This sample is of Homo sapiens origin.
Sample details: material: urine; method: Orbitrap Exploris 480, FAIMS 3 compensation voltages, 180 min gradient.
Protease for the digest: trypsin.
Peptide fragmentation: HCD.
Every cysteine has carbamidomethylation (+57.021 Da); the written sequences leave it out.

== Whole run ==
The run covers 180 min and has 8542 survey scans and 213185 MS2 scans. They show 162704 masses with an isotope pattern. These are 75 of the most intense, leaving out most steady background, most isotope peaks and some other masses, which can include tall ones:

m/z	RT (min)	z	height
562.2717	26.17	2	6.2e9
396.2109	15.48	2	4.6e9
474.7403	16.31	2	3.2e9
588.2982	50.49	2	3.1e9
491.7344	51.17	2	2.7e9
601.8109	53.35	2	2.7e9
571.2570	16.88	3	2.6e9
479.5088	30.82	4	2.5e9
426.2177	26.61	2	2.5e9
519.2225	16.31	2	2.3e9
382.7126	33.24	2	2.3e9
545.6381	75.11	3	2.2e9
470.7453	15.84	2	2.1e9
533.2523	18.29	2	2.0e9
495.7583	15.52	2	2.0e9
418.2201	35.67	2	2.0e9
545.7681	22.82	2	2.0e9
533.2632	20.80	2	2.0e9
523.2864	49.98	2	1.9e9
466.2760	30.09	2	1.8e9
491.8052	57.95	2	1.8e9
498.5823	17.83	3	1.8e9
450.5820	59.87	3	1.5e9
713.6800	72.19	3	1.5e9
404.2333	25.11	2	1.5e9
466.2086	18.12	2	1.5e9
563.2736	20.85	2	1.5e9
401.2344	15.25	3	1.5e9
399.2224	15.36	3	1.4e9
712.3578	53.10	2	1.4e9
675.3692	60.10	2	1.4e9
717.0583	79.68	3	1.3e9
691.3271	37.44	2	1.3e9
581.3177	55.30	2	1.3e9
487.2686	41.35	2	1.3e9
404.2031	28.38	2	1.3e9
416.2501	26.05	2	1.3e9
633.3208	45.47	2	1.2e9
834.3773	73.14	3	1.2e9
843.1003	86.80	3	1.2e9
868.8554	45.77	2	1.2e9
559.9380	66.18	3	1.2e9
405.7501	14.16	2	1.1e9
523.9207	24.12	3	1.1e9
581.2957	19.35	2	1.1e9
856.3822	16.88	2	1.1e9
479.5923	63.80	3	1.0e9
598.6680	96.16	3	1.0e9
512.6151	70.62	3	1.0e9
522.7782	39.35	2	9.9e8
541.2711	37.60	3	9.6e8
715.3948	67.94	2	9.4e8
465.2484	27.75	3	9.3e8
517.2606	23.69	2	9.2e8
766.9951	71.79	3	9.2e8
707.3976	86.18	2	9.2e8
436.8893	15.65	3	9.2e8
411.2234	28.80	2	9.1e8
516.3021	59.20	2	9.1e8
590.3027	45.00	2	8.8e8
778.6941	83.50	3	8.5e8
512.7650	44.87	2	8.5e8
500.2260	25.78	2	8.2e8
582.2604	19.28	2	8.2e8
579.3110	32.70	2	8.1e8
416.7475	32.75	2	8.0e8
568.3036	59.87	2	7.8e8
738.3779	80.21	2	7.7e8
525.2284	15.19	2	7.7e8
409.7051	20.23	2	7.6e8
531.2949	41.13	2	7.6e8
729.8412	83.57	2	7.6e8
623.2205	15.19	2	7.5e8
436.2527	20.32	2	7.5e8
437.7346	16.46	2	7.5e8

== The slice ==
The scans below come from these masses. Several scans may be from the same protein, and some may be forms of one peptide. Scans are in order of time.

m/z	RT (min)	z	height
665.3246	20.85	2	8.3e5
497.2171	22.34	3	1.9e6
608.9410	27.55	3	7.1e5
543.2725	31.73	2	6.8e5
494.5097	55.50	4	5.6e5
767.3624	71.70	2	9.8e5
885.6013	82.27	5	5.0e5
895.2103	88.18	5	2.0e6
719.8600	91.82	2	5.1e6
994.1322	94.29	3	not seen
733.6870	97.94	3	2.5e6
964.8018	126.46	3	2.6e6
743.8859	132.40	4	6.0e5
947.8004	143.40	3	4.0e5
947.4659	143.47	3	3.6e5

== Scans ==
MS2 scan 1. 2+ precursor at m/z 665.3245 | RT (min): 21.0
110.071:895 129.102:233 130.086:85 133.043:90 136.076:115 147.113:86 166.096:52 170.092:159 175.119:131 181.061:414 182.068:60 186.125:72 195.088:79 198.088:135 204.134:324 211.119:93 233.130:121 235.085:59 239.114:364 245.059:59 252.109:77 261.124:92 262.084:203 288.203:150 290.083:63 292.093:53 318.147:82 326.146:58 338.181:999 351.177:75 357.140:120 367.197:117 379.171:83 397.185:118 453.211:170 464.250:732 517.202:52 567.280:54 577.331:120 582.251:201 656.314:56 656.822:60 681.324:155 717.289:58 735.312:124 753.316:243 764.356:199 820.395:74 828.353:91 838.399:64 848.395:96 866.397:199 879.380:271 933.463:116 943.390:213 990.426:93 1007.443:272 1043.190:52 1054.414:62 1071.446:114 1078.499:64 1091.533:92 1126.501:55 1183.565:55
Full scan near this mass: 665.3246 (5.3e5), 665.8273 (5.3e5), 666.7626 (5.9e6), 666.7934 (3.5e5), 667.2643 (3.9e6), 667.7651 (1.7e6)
Peaks accounted for: 147.113 y1 +K | 204.134 y2 +G | 367.197 y3 +Y | 464.250 y4 +P | 577.331 y5 +I | 933.463 y9 | 1091.533 y11 +GT | 239.114 b2 +HT | 397.185 b4 +GT | 753.316 b8 | 866.397 b9 +I | 1126.501 b11 +PY | 129.102 y1-H2O | 130.086 y1-NH3 | 186.125 y2-H2O | 379.171 b4-H2O | 735.312 b8-H2O | 848.395 b9-H2O | 211.119 a2 | 838.399 a9 | 656.314 p-H2O++ | 656.822 p-NH3++ | 233.130 internal PY-CO | 261.124 internal PY | 318.147 internal PYG | 357.140 internal PSGD | 567.280 internal PSGDIP | 110.071 Imm-H | 136.076 Imm-Y
Suggested sequence: HTGTPSGDIPYGK
Estimated confidence: 99%

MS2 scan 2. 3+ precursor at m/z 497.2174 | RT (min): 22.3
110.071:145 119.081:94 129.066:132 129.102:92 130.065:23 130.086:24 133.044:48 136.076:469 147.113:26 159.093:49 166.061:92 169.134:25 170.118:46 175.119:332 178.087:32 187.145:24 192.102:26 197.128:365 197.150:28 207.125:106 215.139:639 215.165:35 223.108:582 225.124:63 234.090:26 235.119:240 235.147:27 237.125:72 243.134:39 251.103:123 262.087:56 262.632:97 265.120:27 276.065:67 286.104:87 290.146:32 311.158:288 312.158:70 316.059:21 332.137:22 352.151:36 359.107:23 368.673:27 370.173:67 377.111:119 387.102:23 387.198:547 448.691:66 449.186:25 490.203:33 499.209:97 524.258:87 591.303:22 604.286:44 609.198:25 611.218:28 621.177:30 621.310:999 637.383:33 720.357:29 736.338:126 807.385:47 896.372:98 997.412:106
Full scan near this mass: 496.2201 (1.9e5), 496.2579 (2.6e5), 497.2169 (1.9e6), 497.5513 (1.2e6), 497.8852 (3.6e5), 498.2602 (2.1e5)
Peaks accounted for: 175.119 y1 +R | 290.146 y2 +D | 387.198 y3 +P | 524.258 y4 +H | 262.632 y4++ | 621.310 y5 +P | 311.158 y5++ | 736.338 y6 +D | 368.673 y6++ | 896.372 y7 +C | 448.691 y7++ | 997.412 y8 +T | 499.209 y8++ | 243.134 b2 +EI | 370.173 y3-NH3 | 604.286 y5-NH3 | 490.203 y8-H2O++ | 225.124 b2-H2O | 312.158 b3-H2O | 215.139 a2 | 207.125 internal PH-CO | 223.108 internal SY-CO | 234.090 internal TC-CO | 235.119 internal PH | 237.125 internal YT-CO | 251.103 internal SY | 262.087 internal TC | 265.120 internal YT | 276.065 internal CD | 352.151 internal SYT | 377.111 internal TCD | 110.071 Imm-H | 133.044 Imm-C(cam) | 136.076 Imm-Y
Suggested sequence: EISYTCDPHPDR
Estimated confidence: 99%

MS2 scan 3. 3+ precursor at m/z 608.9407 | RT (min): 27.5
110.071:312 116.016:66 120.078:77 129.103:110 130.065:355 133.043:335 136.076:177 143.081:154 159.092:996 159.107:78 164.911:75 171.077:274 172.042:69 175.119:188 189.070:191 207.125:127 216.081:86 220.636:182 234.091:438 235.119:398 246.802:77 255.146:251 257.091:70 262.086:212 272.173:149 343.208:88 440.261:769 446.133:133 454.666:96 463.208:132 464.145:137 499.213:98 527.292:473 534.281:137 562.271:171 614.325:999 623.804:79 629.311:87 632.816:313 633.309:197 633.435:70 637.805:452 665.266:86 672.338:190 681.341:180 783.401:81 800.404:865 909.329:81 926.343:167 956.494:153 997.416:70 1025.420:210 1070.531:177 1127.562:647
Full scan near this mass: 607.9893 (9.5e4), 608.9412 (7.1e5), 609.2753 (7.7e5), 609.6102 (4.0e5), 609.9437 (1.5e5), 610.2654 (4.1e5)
Peaks accounted for: 175.119 y1 +R | 272.173 y2 +P | 343.208 y3 +A | 440.261 y4 +P | 220.636 y4++ | 527.292 y5 +S | 614.325 y6 +S | 800.404 y7 +W | 956.494 y9 +GV | 1070.531 y10 +N | 1127.562 y11 +G | 632.816 y12++ +H | 681.341 y13++ +P | 262.086 b2 +CT | 464.145 b4 +SD | 926.343 b9 | 1025.420 b10 +V | 255.146 y2-NH3 | 623.804 y12-H2O++ | 672.338 y13-H2O++ | 446.133 b4-H2O | 454.666 b9-H2O++ | 133.043 a1 | 234.091 a2 | 997.416 a10 | 207.125 internal PH-CO | 235.119 internal PH | 463.208 internal PHGNG | 562.271 internal PHGNGV | 110.071 Imm-H | 159.092 Imm-W
Suggested sequence: CTSDPHGNGVWSSPAPR
Estimated confidence: 99%

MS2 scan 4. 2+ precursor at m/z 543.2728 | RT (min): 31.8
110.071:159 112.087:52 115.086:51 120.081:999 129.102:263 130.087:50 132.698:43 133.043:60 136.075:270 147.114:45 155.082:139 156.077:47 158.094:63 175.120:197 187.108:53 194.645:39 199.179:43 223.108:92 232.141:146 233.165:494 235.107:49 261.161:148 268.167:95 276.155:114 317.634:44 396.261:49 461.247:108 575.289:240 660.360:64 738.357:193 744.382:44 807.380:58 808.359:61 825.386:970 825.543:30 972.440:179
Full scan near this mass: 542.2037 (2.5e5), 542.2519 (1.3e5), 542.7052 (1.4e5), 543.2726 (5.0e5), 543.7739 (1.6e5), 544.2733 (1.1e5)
Peaks accounted for: 175.120 y1 +R | 232.141 y2 +G | 461.247 y4 +TQ | 575.289 y5 +N | 738.357 y6 +Y | 825.386 y7 +S | 972.440 y8 +F | 261.161 b2 +LF | 158.094 y1-NH3 | 807.380 y7-H2O | 808.359 y7-NH3 | 233.165 a2 | 235.107 internal FS | 112.087 Imm-R-NH3 | 120.081 Imm-F | 136.075 Imm-Y
Suggested sequence: LFSYNTQGR
Estimated confidence: 99%

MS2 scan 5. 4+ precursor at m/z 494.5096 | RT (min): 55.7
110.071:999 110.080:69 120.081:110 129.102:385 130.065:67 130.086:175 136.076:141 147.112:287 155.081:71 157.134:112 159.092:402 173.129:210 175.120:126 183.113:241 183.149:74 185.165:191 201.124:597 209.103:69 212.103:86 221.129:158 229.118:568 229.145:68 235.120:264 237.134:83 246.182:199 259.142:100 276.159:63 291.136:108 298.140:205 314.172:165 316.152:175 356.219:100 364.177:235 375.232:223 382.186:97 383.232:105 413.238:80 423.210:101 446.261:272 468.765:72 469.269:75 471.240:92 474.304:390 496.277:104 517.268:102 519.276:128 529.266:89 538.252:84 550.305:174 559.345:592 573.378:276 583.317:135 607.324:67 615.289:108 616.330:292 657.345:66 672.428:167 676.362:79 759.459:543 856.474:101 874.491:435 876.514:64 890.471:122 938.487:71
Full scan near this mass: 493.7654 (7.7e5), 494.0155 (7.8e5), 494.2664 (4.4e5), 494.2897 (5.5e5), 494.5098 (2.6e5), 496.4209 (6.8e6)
Peaks accounted for: 147.112 y1 +K | 276.159 y2 +E | 519.276 y5 +SGV | 616.330 y6 +P | 938.487 y9 +PPQ | 583.317 y11++ +AR | 676.362 y12++ +W | 235.120 b2 +HP | 382.186 b3 +F | 129.102 y1-H2O | 130.086 y1-NH3 | 130.065 y2-NH3++ | 364.177 b3-H2O | 607.324 b10-H2O++ | 110.071 Imm-H | 120.081 Imm-F | 159.092 Imm-W
Suggested sequence: HPFIEWARPPQPSGVEK
Estimated confidence: 99%

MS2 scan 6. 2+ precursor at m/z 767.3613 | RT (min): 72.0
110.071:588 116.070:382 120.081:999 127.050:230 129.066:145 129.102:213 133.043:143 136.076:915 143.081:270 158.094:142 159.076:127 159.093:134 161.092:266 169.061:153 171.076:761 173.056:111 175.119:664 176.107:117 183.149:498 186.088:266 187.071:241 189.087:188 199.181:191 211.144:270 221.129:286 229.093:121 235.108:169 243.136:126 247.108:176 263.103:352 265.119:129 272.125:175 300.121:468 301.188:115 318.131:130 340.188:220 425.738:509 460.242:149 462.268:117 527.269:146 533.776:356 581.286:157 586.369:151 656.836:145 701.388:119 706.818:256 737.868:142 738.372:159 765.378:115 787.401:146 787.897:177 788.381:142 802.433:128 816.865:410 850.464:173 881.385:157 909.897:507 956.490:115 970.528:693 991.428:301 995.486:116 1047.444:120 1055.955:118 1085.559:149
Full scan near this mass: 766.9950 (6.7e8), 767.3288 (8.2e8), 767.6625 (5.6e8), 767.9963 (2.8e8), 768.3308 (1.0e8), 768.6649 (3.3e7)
Peaks accounted for: 175.119 y1 +R | 586.369 y5 | 701.388 y6 +D | 802.433 y7 +T | 970.528 y9 +PA | 1085.559 y10 +D | 263.103 b2 +FD | 158.094 y1-NH3 | 235.108 a2 | 120.081 Imm-F
Suggested sequence: FDADDPATDNALLR
Estimated confidence: 99%

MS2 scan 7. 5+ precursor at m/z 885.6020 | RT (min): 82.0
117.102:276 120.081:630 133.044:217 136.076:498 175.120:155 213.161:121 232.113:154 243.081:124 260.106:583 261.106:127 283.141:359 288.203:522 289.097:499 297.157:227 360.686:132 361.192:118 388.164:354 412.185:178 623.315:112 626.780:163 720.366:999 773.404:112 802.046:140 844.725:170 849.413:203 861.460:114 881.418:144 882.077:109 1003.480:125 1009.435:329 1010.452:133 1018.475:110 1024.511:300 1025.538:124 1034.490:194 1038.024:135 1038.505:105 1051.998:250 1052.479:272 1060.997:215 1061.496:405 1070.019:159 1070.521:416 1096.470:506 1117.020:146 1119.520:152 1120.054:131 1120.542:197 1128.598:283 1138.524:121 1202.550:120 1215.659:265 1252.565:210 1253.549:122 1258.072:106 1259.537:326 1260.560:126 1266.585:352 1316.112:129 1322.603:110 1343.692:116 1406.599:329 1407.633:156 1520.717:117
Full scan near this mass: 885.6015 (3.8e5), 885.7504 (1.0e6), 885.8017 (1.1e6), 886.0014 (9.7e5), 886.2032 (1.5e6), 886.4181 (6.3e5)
Peaks accounted for: 175.120 y1 +R | 288.203 y2 +L | 623.315 y5 +GYD | 720.366 y6 +P | 360.686 y6++ | 849.413 y7 +E | 1009.435 y8 +C | 1096.470 y9 +S | 1259.537 y10 +Y | 1406.599 y11 +F | 260.106 b2 +VC | 388.164 b3 +Q | 881.418 b16-H2O++ | 1202.550 b21-NH3++ | 1322.603 b24-H2O++ | 232.113 a2 | 283.141 internal PGQ | 289.097 internal CQ | 412.185 internal PGQE | 120.081 Imm-F | 133.044 Imm-C(cam) | 136.076 Imm-Y
Suggested sequence: VCQPPPEILHGEHTPSHQDNFSPGQEVFYSCEPGYDLR
Estimated confidence: 90%

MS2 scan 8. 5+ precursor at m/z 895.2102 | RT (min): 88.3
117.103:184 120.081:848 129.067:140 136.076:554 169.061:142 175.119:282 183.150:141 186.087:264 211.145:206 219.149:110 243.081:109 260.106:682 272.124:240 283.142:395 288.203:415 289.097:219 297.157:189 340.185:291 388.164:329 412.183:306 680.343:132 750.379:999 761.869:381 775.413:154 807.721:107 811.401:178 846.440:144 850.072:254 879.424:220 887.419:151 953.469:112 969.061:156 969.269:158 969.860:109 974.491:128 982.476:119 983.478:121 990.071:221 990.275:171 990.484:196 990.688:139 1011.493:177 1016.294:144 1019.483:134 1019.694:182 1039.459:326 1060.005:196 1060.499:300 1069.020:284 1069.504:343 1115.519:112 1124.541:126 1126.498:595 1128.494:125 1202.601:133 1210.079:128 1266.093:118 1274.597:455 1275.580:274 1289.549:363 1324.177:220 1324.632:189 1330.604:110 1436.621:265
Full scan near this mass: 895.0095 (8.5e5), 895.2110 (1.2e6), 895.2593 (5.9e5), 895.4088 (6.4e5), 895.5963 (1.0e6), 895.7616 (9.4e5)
Peaks accounted for: 175.119 y1 +R | 288.203 y2 +L | 750.379 y6 | 879.424 y7 +E | 1039.459 y8 +C | 1126.498 y9 +S | 1289.549 y10 +Y | 1436.621 y11 +F | 260.106 b2 +VC | 388.164 b3 +Q | 1115.519 b29+++ | 1210.079 b21-H2O++ | 283.142 internal PGQ | 340.185 internal PEI | 412.183 internal PGQE | 120.081 Imm-F | 136.076 Imm-Y
Suggested sequence: VCQPPPEILHGEHTLSHQDNFSPGQEVFYSCEPSYDLR isolated at M+2
Estimated confidence: 85%
Could also be: none of these (prob. 15%)

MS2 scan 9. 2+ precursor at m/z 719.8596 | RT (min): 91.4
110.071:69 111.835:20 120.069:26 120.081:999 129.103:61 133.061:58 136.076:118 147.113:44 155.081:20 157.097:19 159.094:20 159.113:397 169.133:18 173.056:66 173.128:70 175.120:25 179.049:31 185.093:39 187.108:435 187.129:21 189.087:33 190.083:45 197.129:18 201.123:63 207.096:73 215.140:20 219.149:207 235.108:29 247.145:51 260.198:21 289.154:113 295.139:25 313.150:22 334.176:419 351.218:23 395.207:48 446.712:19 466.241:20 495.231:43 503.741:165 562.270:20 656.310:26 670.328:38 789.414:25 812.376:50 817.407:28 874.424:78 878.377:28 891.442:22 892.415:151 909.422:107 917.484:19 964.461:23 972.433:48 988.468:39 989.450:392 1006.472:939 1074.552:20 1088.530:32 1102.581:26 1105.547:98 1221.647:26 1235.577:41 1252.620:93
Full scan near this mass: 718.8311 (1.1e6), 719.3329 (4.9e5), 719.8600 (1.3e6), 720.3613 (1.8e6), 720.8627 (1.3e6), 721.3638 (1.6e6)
Peaks accounted for: 147.113 y1 +K | 260.198 y2 +L | 1006.472 y8 | 503.741 y8++ | 1105.547 y9 +V | 1252.620 y10 +F | 670.328 y11++ +S | 187.108 b2 +VS | 334.176 b3 +F | 129.103 y1-H2O | 988.468 y8-H2O | 989.450 y8-NH3 | 495.231 y8-NH3++ | 1088.530 y9-NH3 | 1235.577 y10-NH3 | 159.113 a2 | 219.149 internal FV-CO | 235.108 internal SF | 247.145 internal FV | 120.081 Imm-F
Suggested sequence: VSFVCD(-18.01)EGFRLK
Estimated confidence: 45%
Could also be: VSFVCDE(-18.01)GFRLK (prob. 40%); none of these (prob. 15%)

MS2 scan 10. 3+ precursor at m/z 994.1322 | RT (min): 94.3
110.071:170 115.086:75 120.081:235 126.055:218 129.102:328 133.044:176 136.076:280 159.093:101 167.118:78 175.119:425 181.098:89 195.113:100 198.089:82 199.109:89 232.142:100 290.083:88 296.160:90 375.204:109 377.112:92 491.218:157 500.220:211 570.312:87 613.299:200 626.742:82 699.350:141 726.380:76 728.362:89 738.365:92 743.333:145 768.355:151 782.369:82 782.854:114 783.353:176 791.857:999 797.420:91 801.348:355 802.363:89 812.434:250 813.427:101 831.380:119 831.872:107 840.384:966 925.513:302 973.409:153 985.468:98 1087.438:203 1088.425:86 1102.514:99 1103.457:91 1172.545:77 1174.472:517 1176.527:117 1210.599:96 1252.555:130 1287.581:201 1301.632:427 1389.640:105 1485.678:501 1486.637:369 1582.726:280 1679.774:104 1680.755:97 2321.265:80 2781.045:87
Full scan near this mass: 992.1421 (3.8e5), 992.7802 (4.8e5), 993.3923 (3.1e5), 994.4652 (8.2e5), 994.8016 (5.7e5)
Peaks accounted for: 175.119 y1 +R | 491.218 y4 +SNN(+0.98) | 801.348 y6 +FY | 973.409 y8 +GD | 1087.438 y9 +N | 1174.472 y10 +S | 1287.581 y11 +I | 1485.678 y13 +PT | 743.333 y13++ | 1582.726 y14 +P | 791.857 y14++ | 1679.774 y15 +P | 840.384 y15++ | 570.312 b5 | 699.350 b6 +E | 812.434 b7 +I | 925.513 b8 +I | 1301.632 b11 +SCE | 783.353 y6-H2O | 782.854 y14-H2O++ | 831.380 y15-H2O++ | 831.872 y15-NH3++ | 167.118 internal PP-CO | 181.098 internal PT-H2O | 195.113 internal PP | 199.109 internal PT | 290.083 internal CE | 296.160 internal PPT | 377.112 internal SCE | 500.220 internal PICE | 613.299 internal PICEI | 726.380 internal PICEII | 120.081 Imm-F | 133.044 Imm-C(cam) | 136.076 Imm-Y
Suggested sequence: KAPICEIISCEPPPTISNGDFYSNN(+0.98)R
Estimated confidence: 95%

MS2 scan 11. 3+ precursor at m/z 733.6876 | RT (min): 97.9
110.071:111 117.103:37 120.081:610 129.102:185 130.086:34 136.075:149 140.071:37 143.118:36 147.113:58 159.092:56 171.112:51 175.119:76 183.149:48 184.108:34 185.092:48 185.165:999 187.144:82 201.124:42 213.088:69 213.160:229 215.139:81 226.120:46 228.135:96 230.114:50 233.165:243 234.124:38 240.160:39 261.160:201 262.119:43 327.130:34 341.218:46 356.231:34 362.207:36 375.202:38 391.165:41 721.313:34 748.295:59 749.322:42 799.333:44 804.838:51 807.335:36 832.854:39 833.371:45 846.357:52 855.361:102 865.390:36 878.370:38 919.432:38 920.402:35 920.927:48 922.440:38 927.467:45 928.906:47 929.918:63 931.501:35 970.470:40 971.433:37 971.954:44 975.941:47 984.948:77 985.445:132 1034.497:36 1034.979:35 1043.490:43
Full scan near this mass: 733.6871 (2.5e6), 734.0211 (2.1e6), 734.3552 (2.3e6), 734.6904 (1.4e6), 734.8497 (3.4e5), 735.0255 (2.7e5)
Peaks accounted for: 175.119 y1 +R | 749.322 y6 | 878.370 y7 +E | 865.390 y14++ | 929.918 y15++ +E | 1043.490 y17++ +VQ | 213.160 b2 +IV | 341.218 b3 +Q | 920.927 y15-H2O++ | 984.948 y16-H2O++ | 985.445 y16-NH3++ | 1034.979 y17-NH3++ | 185.165 a2 | 228.135 internal VQ | 120.081 Imm-F
Suggested sequence: IVQETSFEKMKENPM(+15.99)TN(+0.98)R
Estimated confidence: 30%
Could also be: IVQETSFEKMKEN(+0.98)PM(+15.99)TNR (prob. 10%); none of these (prob. 60%)

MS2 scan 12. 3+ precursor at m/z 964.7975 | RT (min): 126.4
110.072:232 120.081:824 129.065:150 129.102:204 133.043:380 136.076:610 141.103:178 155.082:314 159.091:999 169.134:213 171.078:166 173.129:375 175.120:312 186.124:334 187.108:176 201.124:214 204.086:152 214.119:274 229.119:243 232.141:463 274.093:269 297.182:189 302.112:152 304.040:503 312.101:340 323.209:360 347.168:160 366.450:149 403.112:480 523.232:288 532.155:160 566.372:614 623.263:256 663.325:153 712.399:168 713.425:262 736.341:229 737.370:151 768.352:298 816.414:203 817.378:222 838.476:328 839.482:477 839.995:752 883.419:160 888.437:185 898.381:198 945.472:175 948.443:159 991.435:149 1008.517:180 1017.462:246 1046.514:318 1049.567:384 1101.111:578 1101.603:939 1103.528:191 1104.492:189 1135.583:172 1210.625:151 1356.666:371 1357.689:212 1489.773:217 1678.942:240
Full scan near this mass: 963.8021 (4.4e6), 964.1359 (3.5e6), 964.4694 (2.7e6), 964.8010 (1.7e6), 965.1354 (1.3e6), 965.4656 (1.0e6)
Peaks accounted for: 175.120 y1 +R | 232.141 y2 +G | 347.168 y3 +N(+0.98) | 838.476 y8 | 1049.567 y10 +PN | 1356.666 y12 +FC | 948.443 y16++ | 1046.514 y18++ +PV | 201.124 b2 +SL | 173.129 a2 | 623.263 internal PVCEH | 736.341 internal PVCEHI | 110.072 Imm-H | 120.081 Imm-F | 133.043 Imm-C(cam) | 159.091 Imm-W
Suggested sequence: SLWNNSVPVCEHIFCPNPPAILN(+0.98)GR
Estimated confidence: 90%

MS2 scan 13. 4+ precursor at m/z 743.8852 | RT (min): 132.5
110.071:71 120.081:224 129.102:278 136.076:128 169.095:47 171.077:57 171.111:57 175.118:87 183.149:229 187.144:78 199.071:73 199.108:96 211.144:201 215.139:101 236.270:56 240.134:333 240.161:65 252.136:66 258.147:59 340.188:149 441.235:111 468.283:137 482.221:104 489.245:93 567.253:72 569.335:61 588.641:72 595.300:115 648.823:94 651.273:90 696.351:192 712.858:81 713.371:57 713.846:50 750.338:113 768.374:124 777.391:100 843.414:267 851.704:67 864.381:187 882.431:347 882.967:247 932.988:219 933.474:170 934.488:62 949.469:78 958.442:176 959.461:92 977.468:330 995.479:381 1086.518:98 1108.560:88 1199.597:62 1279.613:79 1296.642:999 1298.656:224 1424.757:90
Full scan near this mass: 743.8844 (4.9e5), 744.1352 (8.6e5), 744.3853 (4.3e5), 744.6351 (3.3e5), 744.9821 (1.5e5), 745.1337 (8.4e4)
Peaks accounted for: 175.118 y1 +R | 482.221 y3 +CF | 595.300 y4 +L | 696.351 y5 +T | 843.414 y6 +F | 958.442 y7 +N(+0.98) | 1086.518 y8 +Q | 1199.597 y9 +L | 1296.642 y10 +P | 648.823 y10++ | 1424.757 y11 +K | 712.858 y11++ | 777.391 y12++ +E | 588.641 y14+++ +PL | 932.988 y15++ +T | 995.479 b9 | 1108.560 b10 +I | 933.474 b24+++ | 1279.613 y10-NH3 | 768.374 y12-H2O++ | 199.071 b2-H2O | 651.273 b6-H2O | 750.338 b7-H2O | 864.381 b8-H2O | 977.468 b9-H2O | 489.245 b9-H2O++ | 171.111 internal TP-CO | 183.149 internal PL-CO | 187.144 internal IT-CO | 199.108 internal TP | 211.144 internal PL | 215.139 internal IT | 240.134 internal EK-H2O | 258.147 internal EK | 340.188 internal PLE | 441.235 internal TPLE | 468.283 internal PLEK | 110.071 Imm-H | 120.081 Imm-F
Suggested sequence: ESVTDHVNLITPLEKPLQN(+0.98)FTLCFR
Estimated confidence: 98%

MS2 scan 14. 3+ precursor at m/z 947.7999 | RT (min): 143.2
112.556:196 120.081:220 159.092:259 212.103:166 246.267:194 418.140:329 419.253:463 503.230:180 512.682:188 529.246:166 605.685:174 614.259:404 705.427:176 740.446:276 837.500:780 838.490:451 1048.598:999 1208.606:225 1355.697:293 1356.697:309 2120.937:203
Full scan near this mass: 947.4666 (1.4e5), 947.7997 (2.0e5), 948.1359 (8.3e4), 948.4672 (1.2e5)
Peaks accounted for: 740.446 y7 | 837.500 y8 +P | 419.253 y8++ | 1048.598 y10 +PN | 1355.697 y12 +FC | 212.103 internal PN | 418.140 internal CEQ | 120.081 Imm-F | 159.092 Imm-W | 1356.697 y12 M+1
Suggested sequence: ALWN(+0.98)SSVPVCEQIFCPNPPAILNGR isolated at M+1
Estimated confidence: 45%
Could also be: ALWNSSVPVCEQ(+0.98)IFCPNPPAILNGR isolated at M+1 (prob. 10%); none of these (prob. 45%)

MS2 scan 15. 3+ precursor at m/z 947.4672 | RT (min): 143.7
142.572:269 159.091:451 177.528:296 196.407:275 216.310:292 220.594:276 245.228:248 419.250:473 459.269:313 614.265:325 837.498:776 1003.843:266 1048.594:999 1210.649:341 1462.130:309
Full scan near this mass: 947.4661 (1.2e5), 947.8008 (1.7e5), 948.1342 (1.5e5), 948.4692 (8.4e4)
Peaks accounted for: 459.269 y4 | 837.498 y8 | 419.250 y8++ | 1048.594 y10 +PN | 614.265 internal PVCEQ | 159.091 Imm-W
Suggested sequence: ALWN(+0.98)SSVPVCEQIFCPNPPAILNGR
Estimated confidence: 45%
Could also be: ALWNSSVPVCEQ(+0.98)IFCPNPPAILNGR (prob. 15%); none of these (prob. 40%)

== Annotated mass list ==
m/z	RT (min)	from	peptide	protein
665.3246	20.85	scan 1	HTGTPSGDIPYGK	CR1
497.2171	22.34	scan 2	EISYTCDPHPDR	CR1
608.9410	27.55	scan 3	CTSDPHGNGVWSSPAPR	CR1
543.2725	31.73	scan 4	LFSYNTQGR	APCS
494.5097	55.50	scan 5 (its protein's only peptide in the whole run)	HPFIEWARPPQPSGVEK	SULT1C2 (rests on one peptide)
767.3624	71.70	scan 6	FDADDPATDNALLR	CDH13
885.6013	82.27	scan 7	VCQPPPEILHGEHTPSHQDNFSPGQEVFYSCEPGYDLR	CR1
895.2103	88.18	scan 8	VCQPPPEILHGEHTLSHQDNFSPGQEVFYSCEPSYDLR isolated at M+2	CR1
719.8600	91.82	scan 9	VSFVCD(-18.01)EGFRLK (site uncertain)	CR1
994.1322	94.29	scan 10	KAPICEIISCEPPPTISNGDFYSNN(+0.98)R	CR1
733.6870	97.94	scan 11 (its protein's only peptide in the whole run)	IVQETSFEKMKENPM(+15.99)TN(+0.98)R (only a guess)	SULT1C2, if the peptide is right (rests on one peptide)
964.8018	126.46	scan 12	SLWNNSVPVCEHIFCPNPPAILN(+0.98)GR	CR1
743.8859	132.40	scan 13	ESVTDHVNLITPLEKPLQN(+0.98)FTLCFR	APCS
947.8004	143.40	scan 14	ALWN(+0.98)SSVPVCEQIFCPNPPAILNGR isolated at M+1 (only a guess)	CR1, if the peptide is right
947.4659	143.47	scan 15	ALWN(+0.98)SSVPVCEQIFCPNPPAILNGR (only a guess)	CR1, if the peptide is right

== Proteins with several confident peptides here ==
- Scans 1, 2, 3, 7, 8, 9, 10 and 12: 8 peptides of Complement receptor type 1 (CR1, P17927). These scans cover residues 1196-1233, 1282-1293, 1307-1356, 1370-1386, 1510-1535 and 1649-1686 of its 2039 residues. Scans 14 and 15 may belong here too.
- Scans 4 and 13: 2 peptides of Serum amyloid P-component (APCS, P02743). These scans cover residues 33-57 and 68-76 of its 223 residues.